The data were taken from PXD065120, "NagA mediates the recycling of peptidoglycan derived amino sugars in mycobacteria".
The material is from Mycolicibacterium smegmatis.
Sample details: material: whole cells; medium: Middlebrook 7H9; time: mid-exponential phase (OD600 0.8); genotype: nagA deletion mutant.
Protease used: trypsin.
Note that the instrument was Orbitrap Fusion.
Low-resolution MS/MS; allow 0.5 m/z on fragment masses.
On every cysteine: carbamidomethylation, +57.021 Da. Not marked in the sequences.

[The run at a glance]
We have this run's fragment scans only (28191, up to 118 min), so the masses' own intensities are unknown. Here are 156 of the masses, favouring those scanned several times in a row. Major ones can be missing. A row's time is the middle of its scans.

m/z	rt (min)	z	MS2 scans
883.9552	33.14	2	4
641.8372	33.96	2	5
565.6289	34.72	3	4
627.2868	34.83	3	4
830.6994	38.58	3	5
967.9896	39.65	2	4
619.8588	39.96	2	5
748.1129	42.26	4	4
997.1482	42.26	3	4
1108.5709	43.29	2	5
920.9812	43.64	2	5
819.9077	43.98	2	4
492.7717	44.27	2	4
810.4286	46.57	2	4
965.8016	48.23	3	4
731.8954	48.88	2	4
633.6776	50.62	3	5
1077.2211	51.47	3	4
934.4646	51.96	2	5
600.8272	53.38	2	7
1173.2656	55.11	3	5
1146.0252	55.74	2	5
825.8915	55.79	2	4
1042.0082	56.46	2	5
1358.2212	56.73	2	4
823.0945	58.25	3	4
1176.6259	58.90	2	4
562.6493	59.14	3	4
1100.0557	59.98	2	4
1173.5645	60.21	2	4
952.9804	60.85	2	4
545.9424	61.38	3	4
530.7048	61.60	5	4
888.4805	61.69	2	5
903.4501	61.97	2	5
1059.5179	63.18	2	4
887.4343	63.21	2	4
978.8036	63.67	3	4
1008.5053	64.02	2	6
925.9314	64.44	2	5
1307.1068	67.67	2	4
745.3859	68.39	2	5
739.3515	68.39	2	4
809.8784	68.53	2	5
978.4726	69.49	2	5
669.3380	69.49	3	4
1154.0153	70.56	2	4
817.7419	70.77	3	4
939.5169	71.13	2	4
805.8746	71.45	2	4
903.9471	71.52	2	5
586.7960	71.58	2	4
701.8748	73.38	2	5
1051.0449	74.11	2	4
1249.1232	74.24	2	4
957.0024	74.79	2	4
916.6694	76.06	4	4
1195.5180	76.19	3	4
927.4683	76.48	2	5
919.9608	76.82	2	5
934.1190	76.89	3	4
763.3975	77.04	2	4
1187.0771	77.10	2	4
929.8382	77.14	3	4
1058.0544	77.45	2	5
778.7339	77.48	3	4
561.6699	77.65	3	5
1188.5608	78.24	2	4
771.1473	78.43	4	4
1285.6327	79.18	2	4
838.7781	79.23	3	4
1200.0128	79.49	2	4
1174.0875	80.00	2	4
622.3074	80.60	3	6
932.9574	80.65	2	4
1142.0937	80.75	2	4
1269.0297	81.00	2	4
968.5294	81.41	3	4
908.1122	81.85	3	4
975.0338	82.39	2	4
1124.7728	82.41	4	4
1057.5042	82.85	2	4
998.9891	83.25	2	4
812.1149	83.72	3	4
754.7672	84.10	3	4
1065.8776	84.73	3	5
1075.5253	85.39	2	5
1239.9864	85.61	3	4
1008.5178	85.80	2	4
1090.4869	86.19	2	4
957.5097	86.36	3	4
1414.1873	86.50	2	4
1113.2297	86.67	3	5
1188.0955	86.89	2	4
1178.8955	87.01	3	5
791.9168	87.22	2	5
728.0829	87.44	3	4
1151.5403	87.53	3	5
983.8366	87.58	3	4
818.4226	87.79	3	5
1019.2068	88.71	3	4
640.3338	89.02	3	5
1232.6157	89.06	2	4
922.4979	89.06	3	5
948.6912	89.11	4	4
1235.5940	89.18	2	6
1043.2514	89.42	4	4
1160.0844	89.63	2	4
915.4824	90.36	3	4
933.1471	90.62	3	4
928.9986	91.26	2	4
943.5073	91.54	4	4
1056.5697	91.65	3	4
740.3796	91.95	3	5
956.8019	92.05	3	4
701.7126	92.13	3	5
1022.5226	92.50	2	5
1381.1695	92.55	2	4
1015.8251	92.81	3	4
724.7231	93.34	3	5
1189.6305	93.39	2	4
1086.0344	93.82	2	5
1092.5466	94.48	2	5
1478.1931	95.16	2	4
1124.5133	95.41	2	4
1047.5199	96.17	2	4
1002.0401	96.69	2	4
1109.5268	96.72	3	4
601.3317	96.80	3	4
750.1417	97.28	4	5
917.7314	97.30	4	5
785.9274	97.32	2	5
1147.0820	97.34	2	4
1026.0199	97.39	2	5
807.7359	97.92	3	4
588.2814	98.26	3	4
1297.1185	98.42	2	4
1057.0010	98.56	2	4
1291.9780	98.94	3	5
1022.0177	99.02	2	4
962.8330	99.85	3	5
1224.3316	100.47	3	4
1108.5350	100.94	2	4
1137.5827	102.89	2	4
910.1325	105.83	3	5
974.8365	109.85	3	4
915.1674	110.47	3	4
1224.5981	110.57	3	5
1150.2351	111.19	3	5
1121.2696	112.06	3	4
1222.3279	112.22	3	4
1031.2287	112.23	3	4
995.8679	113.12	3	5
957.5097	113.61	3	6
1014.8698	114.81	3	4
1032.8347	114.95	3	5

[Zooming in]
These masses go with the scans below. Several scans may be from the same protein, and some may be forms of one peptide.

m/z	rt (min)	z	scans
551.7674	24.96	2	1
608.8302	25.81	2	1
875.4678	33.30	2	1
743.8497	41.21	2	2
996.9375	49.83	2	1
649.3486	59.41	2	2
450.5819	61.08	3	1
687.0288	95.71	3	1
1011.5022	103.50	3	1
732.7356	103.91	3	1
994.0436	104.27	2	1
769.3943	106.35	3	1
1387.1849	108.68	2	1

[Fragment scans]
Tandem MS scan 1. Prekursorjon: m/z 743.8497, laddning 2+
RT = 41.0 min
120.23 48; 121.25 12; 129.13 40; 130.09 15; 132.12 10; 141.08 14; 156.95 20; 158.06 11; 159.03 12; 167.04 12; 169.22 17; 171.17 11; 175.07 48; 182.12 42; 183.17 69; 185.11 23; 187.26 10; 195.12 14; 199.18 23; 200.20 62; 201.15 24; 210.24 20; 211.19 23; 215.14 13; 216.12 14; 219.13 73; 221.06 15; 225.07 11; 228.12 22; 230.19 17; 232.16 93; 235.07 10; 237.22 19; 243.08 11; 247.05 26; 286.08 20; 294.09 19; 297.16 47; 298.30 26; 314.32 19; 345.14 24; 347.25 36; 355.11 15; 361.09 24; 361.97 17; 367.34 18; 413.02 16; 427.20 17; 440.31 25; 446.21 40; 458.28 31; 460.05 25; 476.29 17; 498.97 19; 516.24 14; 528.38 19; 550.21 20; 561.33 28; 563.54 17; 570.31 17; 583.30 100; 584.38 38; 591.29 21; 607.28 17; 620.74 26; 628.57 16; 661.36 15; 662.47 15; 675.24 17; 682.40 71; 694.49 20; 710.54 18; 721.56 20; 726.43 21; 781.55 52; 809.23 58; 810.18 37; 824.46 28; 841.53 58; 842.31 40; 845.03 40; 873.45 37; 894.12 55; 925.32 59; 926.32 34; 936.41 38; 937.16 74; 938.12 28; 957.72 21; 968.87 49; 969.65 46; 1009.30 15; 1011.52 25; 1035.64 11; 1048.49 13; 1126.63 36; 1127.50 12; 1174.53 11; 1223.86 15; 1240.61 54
Peptide call: VFNDDDVVHVDGR
Assignment confidence: very high, 99%
Source protein: Ribosome-binding ATPase YchF (ychF, A0R2T0)
Peak assignments: 175.07 = y1+, 232.16 = y2+, 347.25 = y3+, 446.21 = y4+, 583.30 = y5+, 682.40 = y6+, 781.55 = y7+, 1011.52 = y9+, 1126.63 = y10+, 1240.61 = y11+, 694.49 = y12++, 247.05 = b2+, 361.09 = b3+, 476.29 = b4+, 591.29 = b5+, 215.14 = y2-NH3+, 458.28 = b4-H2O+, 219.13 = a2+, 120.23 = immonium F, 584.38 = y5+ 13C, 1127.50 = y10+ 13C

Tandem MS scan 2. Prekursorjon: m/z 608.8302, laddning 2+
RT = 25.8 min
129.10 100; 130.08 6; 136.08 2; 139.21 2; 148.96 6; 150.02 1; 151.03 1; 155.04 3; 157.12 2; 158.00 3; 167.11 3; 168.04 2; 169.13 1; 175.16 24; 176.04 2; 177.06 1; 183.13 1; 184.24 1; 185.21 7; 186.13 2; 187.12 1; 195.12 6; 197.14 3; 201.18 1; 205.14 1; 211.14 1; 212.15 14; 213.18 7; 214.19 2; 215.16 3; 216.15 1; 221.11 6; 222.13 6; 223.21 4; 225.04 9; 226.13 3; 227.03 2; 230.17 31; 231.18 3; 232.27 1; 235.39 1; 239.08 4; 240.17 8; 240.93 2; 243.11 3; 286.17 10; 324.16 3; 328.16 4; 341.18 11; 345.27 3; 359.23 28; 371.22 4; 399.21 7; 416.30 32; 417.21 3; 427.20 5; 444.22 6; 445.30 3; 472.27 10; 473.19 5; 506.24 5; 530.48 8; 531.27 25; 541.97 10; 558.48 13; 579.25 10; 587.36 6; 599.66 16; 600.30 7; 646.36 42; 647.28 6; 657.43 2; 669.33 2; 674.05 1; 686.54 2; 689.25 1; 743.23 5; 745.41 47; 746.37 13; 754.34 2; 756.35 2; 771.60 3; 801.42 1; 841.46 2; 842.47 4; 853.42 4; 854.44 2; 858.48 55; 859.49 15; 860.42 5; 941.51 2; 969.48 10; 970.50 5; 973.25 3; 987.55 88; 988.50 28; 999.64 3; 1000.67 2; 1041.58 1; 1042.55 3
Peptide call: TKELVDDAAVR
Assignment confidence: very high, 99%
Source protein: Glutamine amidotransferase class-I (MSMEI_4116, I7FPD2)
Peak assignments: 175.16 = y1+, 345.27 = y3+, 416.30 = y4+, 531.27 = y5+, 646.36 = y6+, 745.41 = y7+, 858.48 = y8+, 987.55 = y9+, 558.48 = y10++, 230.17 = b2+, 359.23 = b3+, 472.27 = b4+, 286.17 = b5++, 686.54 = b6+, 801.42 = b7+, 1042.55 = b10+, 157.12 = y1-H2O+, 969.48 = y9-H2O+, 212.15 = b2-H2O+, 341.18 = b3-H2O+, 444.22 = a4+, 599.66 = p-H2O++, 417.21 = y4+ 13C, 647.28 = y6+ 13C, 746.37 = y7+ 13C, 859.49 = y8+ 13C, 988.50 = y9+ 13C

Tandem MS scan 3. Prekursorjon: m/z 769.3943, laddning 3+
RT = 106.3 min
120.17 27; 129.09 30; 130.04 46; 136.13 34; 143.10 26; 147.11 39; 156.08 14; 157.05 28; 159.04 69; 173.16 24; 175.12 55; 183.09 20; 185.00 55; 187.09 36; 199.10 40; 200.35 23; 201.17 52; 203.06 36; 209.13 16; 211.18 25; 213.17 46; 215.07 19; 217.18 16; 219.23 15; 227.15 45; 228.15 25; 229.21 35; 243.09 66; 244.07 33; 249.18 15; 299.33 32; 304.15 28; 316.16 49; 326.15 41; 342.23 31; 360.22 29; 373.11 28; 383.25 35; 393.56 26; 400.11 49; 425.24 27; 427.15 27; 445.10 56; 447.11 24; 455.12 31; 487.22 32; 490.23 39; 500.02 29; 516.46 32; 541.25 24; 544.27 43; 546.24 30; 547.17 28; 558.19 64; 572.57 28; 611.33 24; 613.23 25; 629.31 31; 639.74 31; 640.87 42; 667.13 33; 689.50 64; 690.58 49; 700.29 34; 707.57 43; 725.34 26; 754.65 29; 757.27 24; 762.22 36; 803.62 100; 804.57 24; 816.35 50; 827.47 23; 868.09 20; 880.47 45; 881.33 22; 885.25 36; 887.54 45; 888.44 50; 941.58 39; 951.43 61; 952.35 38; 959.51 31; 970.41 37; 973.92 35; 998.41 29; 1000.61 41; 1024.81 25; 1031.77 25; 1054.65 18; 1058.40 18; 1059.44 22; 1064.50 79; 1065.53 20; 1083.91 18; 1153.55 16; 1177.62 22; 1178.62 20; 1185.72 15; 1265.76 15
Peptide call: SDIEVIETELILADM[+15.9949]QTLEK
Assignment confidence: very high, 99%
Source protein: Ribosome-binding ATPase YchF (ychF, A0R2T0)
Peak assignments: 147.11 = y1+, 490.23 = y4+, 880.47 = y7+, 951.43 = y8+, 1064.50 = y9+, 1177.62 = y10+, 203.06 = b2+, 316.16 = b3+, 445.10 = b4+, 544.27 = b5+, 887.54 = b8+, 959.51 = b17++, 129.09 = y1-H2O+, 427.15 = b4-H2O+, 998.41 = b9-H2O+, 175.12 = a2+, 881.33 = y7+ 13C, 952.35 = y8+ 13C, 1065.53 = y9+ 13C, 1178.62 = y10+ 13C

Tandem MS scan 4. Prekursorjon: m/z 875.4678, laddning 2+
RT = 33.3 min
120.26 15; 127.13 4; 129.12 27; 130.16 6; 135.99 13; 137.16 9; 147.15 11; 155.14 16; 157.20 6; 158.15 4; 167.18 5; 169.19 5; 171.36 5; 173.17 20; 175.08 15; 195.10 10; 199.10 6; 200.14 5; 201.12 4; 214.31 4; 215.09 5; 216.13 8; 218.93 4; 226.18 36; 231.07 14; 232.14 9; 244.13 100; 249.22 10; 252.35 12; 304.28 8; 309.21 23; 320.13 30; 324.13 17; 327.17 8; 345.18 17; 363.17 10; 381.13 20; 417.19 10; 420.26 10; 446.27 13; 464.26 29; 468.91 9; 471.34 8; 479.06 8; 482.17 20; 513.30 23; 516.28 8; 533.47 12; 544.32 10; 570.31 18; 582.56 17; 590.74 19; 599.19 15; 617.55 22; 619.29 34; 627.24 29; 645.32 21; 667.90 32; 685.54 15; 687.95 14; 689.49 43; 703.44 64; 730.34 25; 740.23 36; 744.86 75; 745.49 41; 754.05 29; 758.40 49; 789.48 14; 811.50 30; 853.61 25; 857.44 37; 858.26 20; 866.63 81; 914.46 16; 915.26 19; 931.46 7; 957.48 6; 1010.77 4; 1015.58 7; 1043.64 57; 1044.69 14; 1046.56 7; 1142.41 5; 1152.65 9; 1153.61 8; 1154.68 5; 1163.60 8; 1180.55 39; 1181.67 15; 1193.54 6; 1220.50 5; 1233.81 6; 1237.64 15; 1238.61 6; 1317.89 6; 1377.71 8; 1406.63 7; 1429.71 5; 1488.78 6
Peptide call: TAFIDRPLEHGPATPK
Assignment confidence: very high, 99%
Source protein: Haloacid dehalogenase, type II (MSMEI_3369, I7G1X4)
Peak assignments: 147.15 = y1+, 244.13 = y2+, 345.18 = y3+, 513.30 = y5+, 570.31 = y6+, 1046.56 = y10+, 789.48 = y14++, 173.17 = b2+, 320.13 = b3+, 914.46 = b8+, 1043.64 = b9+, 1180.55 = b10+, 590.74 = b10++, 1237.64 = b11+, 619.29 = b11++, 667.90 = b12++, 703.44 = b13++, 754.05 = b14++, 129.12 = y1-H2O+, 226.18 = y2-H2O+, 327.17 = y3-H2O+, 931.46 = y9-H2O+, 155.14 = b2-H2O+, 1163.60 = b10-NH3+, 1220.50 = b11-NH3+, 1488.78 = b14-H2O+, 1015.58 = a9+, 1377.71 = a13+, 866.63 = p-H2O++, 1044.69 = b9+ 13C, 1181.67 = b10+ 13C, 1238.61 = b11+ 13C

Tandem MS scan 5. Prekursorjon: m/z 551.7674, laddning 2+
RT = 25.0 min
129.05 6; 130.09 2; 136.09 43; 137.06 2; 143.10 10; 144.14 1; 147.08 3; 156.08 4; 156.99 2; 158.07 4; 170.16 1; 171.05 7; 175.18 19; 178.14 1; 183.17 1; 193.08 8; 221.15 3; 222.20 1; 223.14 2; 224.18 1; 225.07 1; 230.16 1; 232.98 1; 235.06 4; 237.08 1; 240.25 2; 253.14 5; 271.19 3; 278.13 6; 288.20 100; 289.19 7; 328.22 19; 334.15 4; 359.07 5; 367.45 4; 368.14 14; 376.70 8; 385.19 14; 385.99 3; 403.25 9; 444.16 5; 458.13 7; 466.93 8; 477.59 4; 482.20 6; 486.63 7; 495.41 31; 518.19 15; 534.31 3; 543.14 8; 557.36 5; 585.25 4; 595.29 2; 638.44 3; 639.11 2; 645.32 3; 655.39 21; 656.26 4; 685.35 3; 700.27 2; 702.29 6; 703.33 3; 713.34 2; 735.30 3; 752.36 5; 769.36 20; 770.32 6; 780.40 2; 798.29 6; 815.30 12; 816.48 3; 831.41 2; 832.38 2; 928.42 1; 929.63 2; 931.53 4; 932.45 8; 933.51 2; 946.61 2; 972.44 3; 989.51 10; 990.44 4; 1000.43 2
Peptide call: LGYNHDDLR
Assignment confidence: very high, 99%
Source protein: Glutamine amidotransferase class-I (MSMEI_4116, I7FPD2)
Peak assignments: 175.18 = y1+, 288.20 = y2+, 403.25 = y3+, 518.19 = y4+, 655.39 = y5+, 328.22 = y5++, 769.36 = y6+, 932.45 = y7+, 989.51 = y8+, 495.41 = y8++, 171.05 = b2+, 334.15 = b3+, 585.25 = b5+, 700.27 = b6+, 815.30 = b7+, 928.42 = b8+, 158.07 = y1-NH3+, 271.19 = y2-NH3+, 752.36 = y6-NH3+, 972.44 = y8-NH3+, 798.29 = b7-NH3+, 143.10 = a2+, 385.19 = y3-H2O+ or y6++, 136.09 = immonium Y, 656.26 = y5+ 13C, 770.32 = y6+ 13C, 816.48 = b7+ 13C, 933.51 = y7+ 13C, 990.44 = y8+ 13C

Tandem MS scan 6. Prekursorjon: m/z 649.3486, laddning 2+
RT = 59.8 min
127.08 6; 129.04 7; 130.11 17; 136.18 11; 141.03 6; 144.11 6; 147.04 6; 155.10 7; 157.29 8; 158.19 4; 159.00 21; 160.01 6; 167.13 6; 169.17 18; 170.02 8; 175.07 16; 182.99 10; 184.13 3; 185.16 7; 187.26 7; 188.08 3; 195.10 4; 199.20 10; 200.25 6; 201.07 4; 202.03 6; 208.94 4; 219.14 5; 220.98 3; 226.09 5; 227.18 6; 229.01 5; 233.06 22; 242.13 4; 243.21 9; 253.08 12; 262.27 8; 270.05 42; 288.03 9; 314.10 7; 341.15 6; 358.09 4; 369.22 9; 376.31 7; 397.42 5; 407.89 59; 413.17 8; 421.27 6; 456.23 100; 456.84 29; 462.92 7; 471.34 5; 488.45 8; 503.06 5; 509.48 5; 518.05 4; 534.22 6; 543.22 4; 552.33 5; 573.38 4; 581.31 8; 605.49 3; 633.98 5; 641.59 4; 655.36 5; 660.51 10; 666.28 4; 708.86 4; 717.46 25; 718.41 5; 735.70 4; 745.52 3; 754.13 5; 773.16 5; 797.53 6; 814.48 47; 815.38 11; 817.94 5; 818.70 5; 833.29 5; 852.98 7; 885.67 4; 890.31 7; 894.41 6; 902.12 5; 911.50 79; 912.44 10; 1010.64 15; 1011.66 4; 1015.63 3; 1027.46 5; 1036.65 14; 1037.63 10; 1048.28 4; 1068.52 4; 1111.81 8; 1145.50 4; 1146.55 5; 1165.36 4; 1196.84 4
Peptide call: WTVPPGATEIAR
Assignment confidence: very high, 99%
Source protein: Glutamine amidotransferase class-I (MSMEI_4116, I7FPD2)
Peak assignments: 175.07 = y1+, 488.45 = y4+, 660.51 = y6+, 717.46 = y7+, 814.48 = y8+, 407.89 = y8++, 911.50 = y9+, 1010.64 = y10+, 1111.81 = y11+, 288.03 = b2+, 581.31 = b5+, 471.34 = y4-NH3+, 797.53 = y8-NH3+, 270.05 = b2-H2O+, 369.22 = b3-H2O+, 456.23 = y9++ or a4+, 718.41 = y7+ 13C, 815.38 = y8+ 13C, 912.44 = y9+ 13C, 1011.66 = y10+ 13C

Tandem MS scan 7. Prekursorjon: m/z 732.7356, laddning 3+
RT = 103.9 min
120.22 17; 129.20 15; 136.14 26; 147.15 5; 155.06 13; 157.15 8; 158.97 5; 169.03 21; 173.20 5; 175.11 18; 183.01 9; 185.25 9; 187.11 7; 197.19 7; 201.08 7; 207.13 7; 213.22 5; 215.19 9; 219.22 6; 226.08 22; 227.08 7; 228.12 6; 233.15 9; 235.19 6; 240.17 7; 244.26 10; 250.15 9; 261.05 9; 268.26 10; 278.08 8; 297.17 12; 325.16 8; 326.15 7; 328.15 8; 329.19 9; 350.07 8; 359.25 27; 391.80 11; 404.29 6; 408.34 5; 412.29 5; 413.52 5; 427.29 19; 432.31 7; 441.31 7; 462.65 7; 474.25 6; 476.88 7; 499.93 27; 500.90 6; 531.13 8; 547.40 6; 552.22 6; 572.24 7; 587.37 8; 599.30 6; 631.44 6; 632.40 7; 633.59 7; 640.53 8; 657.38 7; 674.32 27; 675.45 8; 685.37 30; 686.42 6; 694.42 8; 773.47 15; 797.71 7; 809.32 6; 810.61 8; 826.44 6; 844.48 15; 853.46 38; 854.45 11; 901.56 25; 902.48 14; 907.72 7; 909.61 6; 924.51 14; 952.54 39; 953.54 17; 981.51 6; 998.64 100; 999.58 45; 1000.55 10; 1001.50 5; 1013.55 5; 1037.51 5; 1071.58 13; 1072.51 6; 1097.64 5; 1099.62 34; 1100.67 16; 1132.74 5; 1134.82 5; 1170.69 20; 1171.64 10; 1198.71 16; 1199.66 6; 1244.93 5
Peptide call: RGDGWLPAVFVPGAVSIDALR
Assignment confidence: very high, 99%
Source protein: Hydride transferase 1 (MSMEG_3609, A0QYC5)
Peak assignments: 175.11 = y1+, 359.25 = y3+, 474.25 = y4+, 587.37 = y5+, 674.32 = y6+, 773.47 = y7+, 844.48 = y8+, 901.56 = y9+, 998.64 = y10+, 499.93 = y10++, 1097.64 = y11+, 329.19 = b3+, 572.24 = b5+, 685.37 = b6+, 391.80 = b7++, 853.46 = b8+, 427.29 = b8++, 952.54 = b9+, 476.88 = b9++, 1099.62 = b10+, 1198.71 = b11+, 157.15 = y1-H2O+, 981.51 = y10-NH3+, 197.19 = b2-NH3+, 129.20 = a1+, 924.51 = a9+, 120.22 = immonium F, 675.45 = y6+ 13C, 686.42 = b6+ 13C, 854.45 = b8+ 13C, 902.48 = y9+ 13C, 953.54 = b9+ 13C, 999.58 = y10+ 13C, 1100.67 = b10+ 13C, 1199.66 = b11+ 13C

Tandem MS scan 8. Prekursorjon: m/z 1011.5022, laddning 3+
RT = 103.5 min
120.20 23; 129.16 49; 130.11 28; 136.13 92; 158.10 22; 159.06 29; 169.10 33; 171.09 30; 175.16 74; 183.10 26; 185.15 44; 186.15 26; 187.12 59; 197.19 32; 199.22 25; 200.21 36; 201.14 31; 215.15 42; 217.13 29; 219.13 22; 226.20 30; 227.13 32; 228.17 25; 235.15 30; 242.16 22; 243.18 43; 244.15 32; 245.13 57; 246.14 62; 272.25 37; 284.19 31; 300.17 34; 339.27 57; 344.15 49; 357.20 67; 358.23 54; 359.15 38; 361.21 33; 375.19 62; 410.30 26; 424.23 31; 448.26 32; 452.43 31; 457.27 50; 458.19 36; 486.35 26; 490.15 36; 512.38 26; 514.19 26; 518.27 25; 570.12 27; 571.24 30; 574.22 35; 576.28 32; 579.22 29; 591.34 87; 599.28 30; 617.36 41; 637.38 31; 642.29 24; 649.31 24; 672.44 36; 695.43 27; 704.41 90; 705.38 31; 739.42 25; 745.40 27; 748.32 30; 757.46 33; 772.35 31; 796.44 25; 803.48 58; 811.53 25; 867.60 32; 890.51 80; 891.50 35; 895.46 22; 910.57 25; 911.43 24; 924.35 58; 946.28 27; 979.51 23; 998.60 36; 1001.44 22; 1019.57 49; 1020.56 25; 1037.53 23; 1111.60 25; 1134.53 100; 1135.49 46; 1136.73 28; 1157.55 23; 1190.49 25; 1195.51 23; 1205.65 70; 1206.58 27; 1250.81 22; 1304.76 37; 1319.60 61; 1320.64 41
Peptide call: ELNLM[+15.9949]TTKPFLYVFNADESVLTDEAR
Assignment confidence: very high, 99%
Source protein: Ribosome-binding ATPase YchF (ychF, A0R2T0)
Peak assignments: 175.16 = y1+, 246.14 = y2+, 375.19 = y3+, 490.15 = y4+, 591.34 = y5+, 704.41 = y6+, 803.48 = y7+, 890.51 = y8+, 1019.57 = y9+, 1134.53 = y10+, 1205.65 = y11+, 1319.60 = y12+, 243.18 = b2+, 357.20 = b3+, 617.36 = b5+, 410.30 = b7++, 1304.76 = b11+, 158.10 = y1-NH3+, 1001.44 = y9-H2O+, 599.28 = b5-H2O+, 215.15 = a2+, 120.20 = immonium F, 136.13 = immonium Y, 705.38 = y6+ 13C, 891.50 = y8+ 13C, 1020.56 = y9+ 13C, 1135.49 = y10+ 13C, 1206.58 = y11+ 13C, 1320.64 = y12+ 13C

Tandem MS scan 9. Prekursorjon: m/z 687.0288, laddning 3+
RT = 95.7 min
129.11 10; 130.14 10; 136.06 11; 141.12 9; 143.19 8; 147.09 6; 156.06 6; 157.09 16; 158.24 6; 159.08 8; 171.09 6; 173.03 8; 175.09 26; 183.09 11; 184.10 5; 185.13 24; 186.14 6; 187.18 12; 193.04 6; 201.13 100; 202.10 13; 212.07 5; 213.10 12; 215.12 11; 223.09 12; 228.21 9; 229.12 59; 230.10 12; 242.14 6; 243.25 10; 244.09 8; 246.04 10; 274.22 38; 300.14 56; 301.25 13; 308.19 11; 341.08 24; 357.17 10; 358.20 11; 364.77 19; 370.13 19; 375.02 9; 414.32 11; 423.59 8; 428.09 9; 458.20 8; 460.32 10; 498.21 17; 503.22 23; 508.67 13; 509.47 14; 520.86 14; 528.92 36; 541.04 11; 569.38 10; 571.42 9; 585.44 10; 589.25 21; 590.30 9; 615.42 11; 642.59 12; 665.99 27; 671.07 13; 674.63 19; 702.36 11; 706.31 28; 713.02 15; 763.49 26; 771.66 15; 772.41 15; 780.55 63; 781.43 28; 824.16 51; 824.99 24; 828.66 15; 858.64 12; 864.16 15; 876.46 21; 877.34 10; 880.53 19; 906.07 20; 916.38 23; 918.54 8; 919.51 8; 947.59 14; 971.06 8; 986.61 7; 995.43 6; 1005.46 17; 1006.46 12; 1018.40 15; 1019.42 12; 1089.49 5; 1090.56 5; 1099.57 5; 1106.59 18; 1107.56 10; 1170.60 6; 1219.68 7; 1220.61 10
Peptide call: DIALSPDQLTSLVHAWHR
Assignment confidence: very high, 99%
Source protein: Haloacid dehalogenase, type II (MSMEI_3369, I7G1X4)
Peak assignments: 175.09 = y1+, 498.21 = y3+, 706.31 = y5+, 918.54 = y7+, 1005.46 = y8+, 503.22 = y8++, 1106.59 = y9+, 1219.68 = y10+, 674.63 = y11++, 780.55 = y13++, 824.16 = y14++, 880.53 = y15++, 229.12 = b2+, 300.14 = b3+, 571.42 = b11++, 1089.49 = y9-NH3+, 212.07 = b2-NH3+, 201.13 = a2+, 157.09 = y1-H2O+ or y2++, 569.38 = y4+ or a6+, 159.08 = immonium W, 1006.46 = y8+ 13C, 1107.56 = y9+ 13C

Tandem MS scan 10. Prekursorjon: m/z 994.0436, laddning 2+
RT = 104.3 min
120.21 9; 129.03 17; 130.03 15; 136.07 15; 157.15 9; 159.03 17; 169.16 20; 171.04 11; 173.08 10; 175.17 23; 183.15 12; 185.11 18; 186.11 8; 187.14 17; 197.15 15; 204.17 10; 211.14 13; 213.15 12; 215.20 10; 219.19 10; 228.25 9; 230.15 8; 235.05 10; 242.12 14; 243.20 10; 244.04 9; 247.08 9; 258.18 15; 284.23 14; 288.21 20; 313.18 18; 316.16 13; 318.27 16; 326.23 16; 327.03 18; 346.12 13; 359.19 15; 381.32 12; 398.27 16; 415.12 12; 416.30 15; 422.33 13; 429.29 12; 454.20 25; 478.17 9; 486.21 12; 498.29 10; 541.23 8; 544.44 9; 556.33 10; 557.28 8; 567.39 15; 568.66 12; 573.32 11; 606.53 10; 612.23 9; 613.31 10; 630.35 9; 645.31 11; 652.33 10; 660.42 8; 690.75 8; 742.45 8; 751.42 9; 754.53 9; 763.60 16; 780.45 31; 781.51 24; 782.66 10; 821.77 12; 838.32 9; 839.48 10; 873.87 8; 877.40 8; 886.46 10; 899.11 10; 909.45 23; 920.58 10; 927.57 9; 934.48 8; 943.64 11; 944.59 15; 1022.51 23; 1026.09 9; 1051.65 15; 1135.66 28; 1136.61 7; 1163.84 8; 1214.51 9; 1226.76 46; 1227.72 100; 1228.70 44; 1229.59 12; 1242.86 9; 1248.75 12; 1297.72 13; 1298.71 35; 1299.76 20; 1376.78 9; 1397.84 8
Peptide call: LGSSVFVAPWYPPVQLAR
Assignment confidence: very high, 99%
Source protein: Hydride transferase 1 (MSMEG_3609, A0QYC5)
Peak assignments: 175.17 = y1+, 359.19 = y3+, 780.45 = y7+, 943.64 = y8+, 1226.76 = y10+, 1297.72 = y11+, 171.04 = b2+, 258.18 = b3+, 157.15 = y1-H2O+, 228.25 = y2-H2O+, 573.32 = b6-H2O+, 230.15 = a3+, 416.30 = a5+, 120.21 = immonium F, 136.07 = immonium Y, 159.03 = immonium W

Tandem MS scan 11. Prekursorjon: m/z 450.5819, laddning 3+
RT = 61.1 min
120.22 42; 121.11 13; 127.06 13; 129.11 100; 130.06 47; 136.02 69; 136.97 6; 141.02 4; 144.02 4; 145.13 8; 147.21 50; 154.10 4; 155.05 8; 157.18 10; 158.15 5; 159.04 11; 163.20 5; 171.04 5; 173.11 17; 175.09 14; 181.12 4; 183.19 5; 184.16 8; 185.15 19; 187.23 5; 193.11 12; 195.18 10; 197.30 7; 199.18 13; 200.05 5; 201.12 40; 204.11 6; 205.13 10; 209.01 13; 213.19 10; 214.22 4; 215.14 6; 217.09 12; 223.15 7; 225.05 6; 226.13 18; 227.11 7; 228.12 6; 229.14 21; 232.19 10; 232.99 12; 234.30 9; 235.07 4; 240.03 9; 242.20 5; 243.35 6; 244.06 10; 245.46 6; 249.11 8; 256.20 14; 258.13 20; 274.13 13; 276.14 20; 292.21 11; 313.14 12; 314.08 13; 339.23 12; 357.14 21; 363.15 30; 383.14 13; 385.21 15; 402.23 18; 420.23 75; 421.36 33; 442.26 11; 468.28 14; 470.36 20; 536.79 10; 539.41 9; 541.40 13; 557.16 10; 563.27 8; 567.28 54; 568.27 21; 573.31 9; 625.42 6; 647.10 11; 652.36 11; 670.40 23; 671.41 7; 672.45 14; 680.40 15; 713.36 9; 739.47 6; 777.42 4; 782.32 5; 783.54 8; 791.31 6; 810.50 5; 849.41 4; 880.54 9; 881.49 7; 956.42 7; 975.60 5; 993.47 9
Peptide call: LDKLAELFGSEK
Assignment confidence: very high, 99%
Source protein: Ribosome-binding ATPase YchF (ychF, A0R2T0)
Peak assignments: 147.21 = y1+, 276.14 = y2+, 363.15 = y3+, 420.23 = y4+, 567.28 = y5+, 680.40 = y6+, 880.54 = y8+, 993.47 = y9+, 229.14 = b2+, 357.14 = b3+, 470.36 = b4+, 541.40 = b5+, 670.40 = b6+, 783.54 = b7+, 129.11 = y1-H2O+, 258.13 = y2-H2O+, 402.23 = y4-H2O+, 339.23 = b3-H2O+, 652.36 = b6-H2O+, 201.12 = a2+, 120.22 = immonium F, 568.27 = y5+ 13C, 671.41 = b6+ 13C

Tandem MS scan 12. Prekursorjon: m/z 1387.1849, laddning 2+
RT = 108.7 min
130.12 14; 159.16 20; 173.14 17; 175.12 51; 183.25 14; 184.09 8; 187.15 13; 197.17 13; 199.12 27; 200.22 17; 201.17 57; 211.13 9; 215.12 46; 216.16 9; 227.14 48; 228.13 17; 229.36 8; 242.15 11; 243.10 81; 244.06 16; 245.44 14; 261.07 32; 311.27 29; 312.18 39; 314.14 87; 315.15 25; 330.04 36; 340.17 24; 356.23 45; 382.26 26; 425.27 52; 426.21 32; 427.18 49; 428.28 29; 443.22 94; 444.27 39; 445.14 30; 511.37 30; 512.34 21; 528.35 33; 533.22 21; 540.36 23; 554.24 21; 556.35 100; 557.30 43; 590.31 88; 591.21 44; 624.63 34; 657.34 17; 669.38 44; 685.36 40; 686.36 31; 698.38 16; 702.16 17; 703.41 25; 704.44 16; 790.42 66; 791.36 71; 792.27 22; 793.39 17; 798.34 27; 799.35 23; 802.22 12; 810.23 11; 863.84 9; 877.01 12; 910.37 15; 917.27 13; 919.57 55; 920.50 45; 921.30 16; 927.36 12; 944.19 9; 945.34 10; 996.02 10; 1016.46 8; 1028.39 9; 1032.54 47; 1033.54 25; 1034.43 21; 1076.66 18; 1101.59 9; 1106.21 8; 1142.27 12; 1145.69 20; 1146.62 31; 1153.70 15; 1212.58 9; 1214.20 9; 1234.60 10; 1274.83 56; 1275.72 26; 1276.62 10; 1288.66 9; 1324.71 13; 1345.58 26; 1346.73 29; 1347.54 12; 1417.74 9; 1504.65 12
Peptide call: IEAELLELDDESAAELLESIGQTER
Assignment confidence: very high, 99%
Source protein: Ribosome-binding ATPase YchF (ychF, A0R2T0)
Peak assignments: 175.12 = y1+, 533.22 = y4+, 590.31 = y5+, 703.41 = y6+, 790.42 = y7+, 919.57 = y8+, 1032.54 = y9+, 1145.69 = y10+, 1274.83 = y11+, 1345.58 = y12+, 243.10 = b2+, 314.14 = b3+, 443.22 = b4+, 556.35 = b5+, 669.38 = b6+, 798.34 = b7+, 425.27 = b4-H2O+, 215.12 = a2+, 528.35 = a5+, 557.30 = b5+ 13C, 591.21 = y5+ 13C, 1033.54 = y9+ 13C, 1275.72 = y11+ 13C

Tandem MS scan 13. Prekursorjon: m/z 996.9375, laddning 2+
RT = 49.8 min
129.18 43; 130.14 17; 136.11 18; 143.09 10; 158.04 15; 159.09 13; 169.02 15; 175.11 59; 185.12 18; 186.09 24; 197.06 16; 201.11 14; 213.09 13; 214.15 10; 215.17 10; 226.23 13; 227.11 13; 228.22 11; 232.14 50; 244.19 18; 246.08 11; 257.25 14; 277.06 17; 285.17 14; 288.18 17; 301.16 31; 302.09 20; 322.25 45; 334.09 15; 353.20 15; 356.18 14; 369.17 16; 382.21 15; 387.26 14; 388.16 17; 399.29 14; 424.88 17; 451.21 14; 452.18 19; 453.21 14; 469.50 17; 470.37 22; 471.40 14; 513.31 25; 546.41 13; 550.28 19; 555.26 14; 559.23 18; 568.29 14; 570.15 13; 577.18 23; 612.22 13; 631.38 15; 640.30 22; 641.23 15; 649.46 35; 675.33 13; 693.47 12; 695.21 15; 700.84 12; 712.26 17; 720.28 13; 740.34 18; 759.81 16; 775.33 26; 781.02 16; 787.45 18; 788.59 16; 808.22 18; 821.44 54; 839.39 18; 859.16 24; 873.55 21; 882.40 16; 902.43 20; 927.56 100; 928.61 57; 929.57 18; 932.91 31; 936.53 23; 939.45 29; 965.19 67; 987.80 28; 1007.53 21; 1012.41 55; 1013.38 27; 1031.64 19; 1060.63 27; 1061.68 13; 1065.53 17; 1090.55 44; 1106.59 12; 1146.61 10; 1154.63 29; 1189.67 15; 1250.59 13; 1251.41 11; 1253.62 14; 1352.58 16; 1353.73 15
Peptide call: M[+15.9949]EGKDYVM[+15.9949]ADGDVVEFR
Assignment confidence: very high, 99%
Source protein: Ribosome-binding ATPase YchF (ychF, A0R2T0)
Peak assignments: 175.11 = y1+, 322.25 = y2+, 451.21 = y3+, 550.28 = y4+, 649.46 = y5+, 821.44 = y7+, 936.53 = y8+, 1007.53 = y9+, 1154.63 = y10+, 1253.62 = y11+, 859.16 = y15++, 277.06 = b2+, 334.09 = b3+, 577.18 = b5+, 740.34 = b6+, 839.39 = b7+, 631.38 = y5-H2O+, 559.23 = b5-H2O+, 712.26 = a6+, 136.11 = immonium Y

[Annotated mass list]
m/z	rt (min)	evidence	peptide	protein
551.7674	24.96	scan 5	LGYNHDDLR	Glutamine amidotransferase class-I (I7FPD2)
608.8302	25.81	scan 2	TKELVDDAAVR	Glutamine amidotransferase class-I (I7FPD2)
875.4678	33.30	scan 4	TAFIDRPLEHGPATPK	Haloacid dehalogenase, type II (I7G1X4)
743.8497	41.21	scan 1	VFNDDDVVHVDGR	ychF
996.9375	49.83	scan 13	M[+15.9949]EGKDYVM[+15.9949]ADGDVVEFR	ychF
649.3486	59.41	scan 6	WTVPPGATEIAR	Glutamine amidotransferase class-I (I7FPD2)
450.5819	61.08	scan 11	LDKLAELFGSEK	ychF
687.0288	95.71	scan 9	DIALSPDQLTSLVHAWHR	Haloacid dehalogenase, type II (I7G1X4)
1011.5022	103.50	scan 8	ELNLM[+15.9949]TTKPFLYVFNADESVLTDEAR	ychF
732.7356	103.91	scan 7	RGDGWLPAVFVPGAVSIDALR	Hydride transferase 1 (A0QYC5)
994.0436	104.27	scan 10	LGSSVFVAPWYPPVQLAR	Hydride transferase 1 (A0QYC5)
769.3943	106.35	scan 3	SDIEVIETELILADM[+15.9949]QTLEK	ychF
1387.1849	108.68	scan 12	IEAELLELDDESAAELLESIGQTER	ychF

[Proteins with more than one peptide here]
- Scans 1, 3, 8, 11, 12 and 13: 6 peptides of Ribosome-binding ATPase YchF (ychF, A0R2T0). These scans cover residues 51-62, 106-118, 123-142, 193-218, 238-262 and 342-358 of its 368 residues.
- Scans 2, 5 and 6: 3 peptides of Glutamine amidotransferase class-I (MSMEI_4116, I7FPD2). These scans cover residues 153-164, 206-214 and 217-227 of its 246 residues.
- Scans 4 and 9: 2 peptides of Haloacid dehalogenase, type II (MSMEI_3369, I7G1X4). These scans cover residues 78-95 and 190-205 of its 231 residues.
- Scans 7 and 10: 2 peptides of Hydride transferase 1 (MSMEG_3609, A0QYC5). These scans cover residues 117-134 and 232-252 of its 327 residues.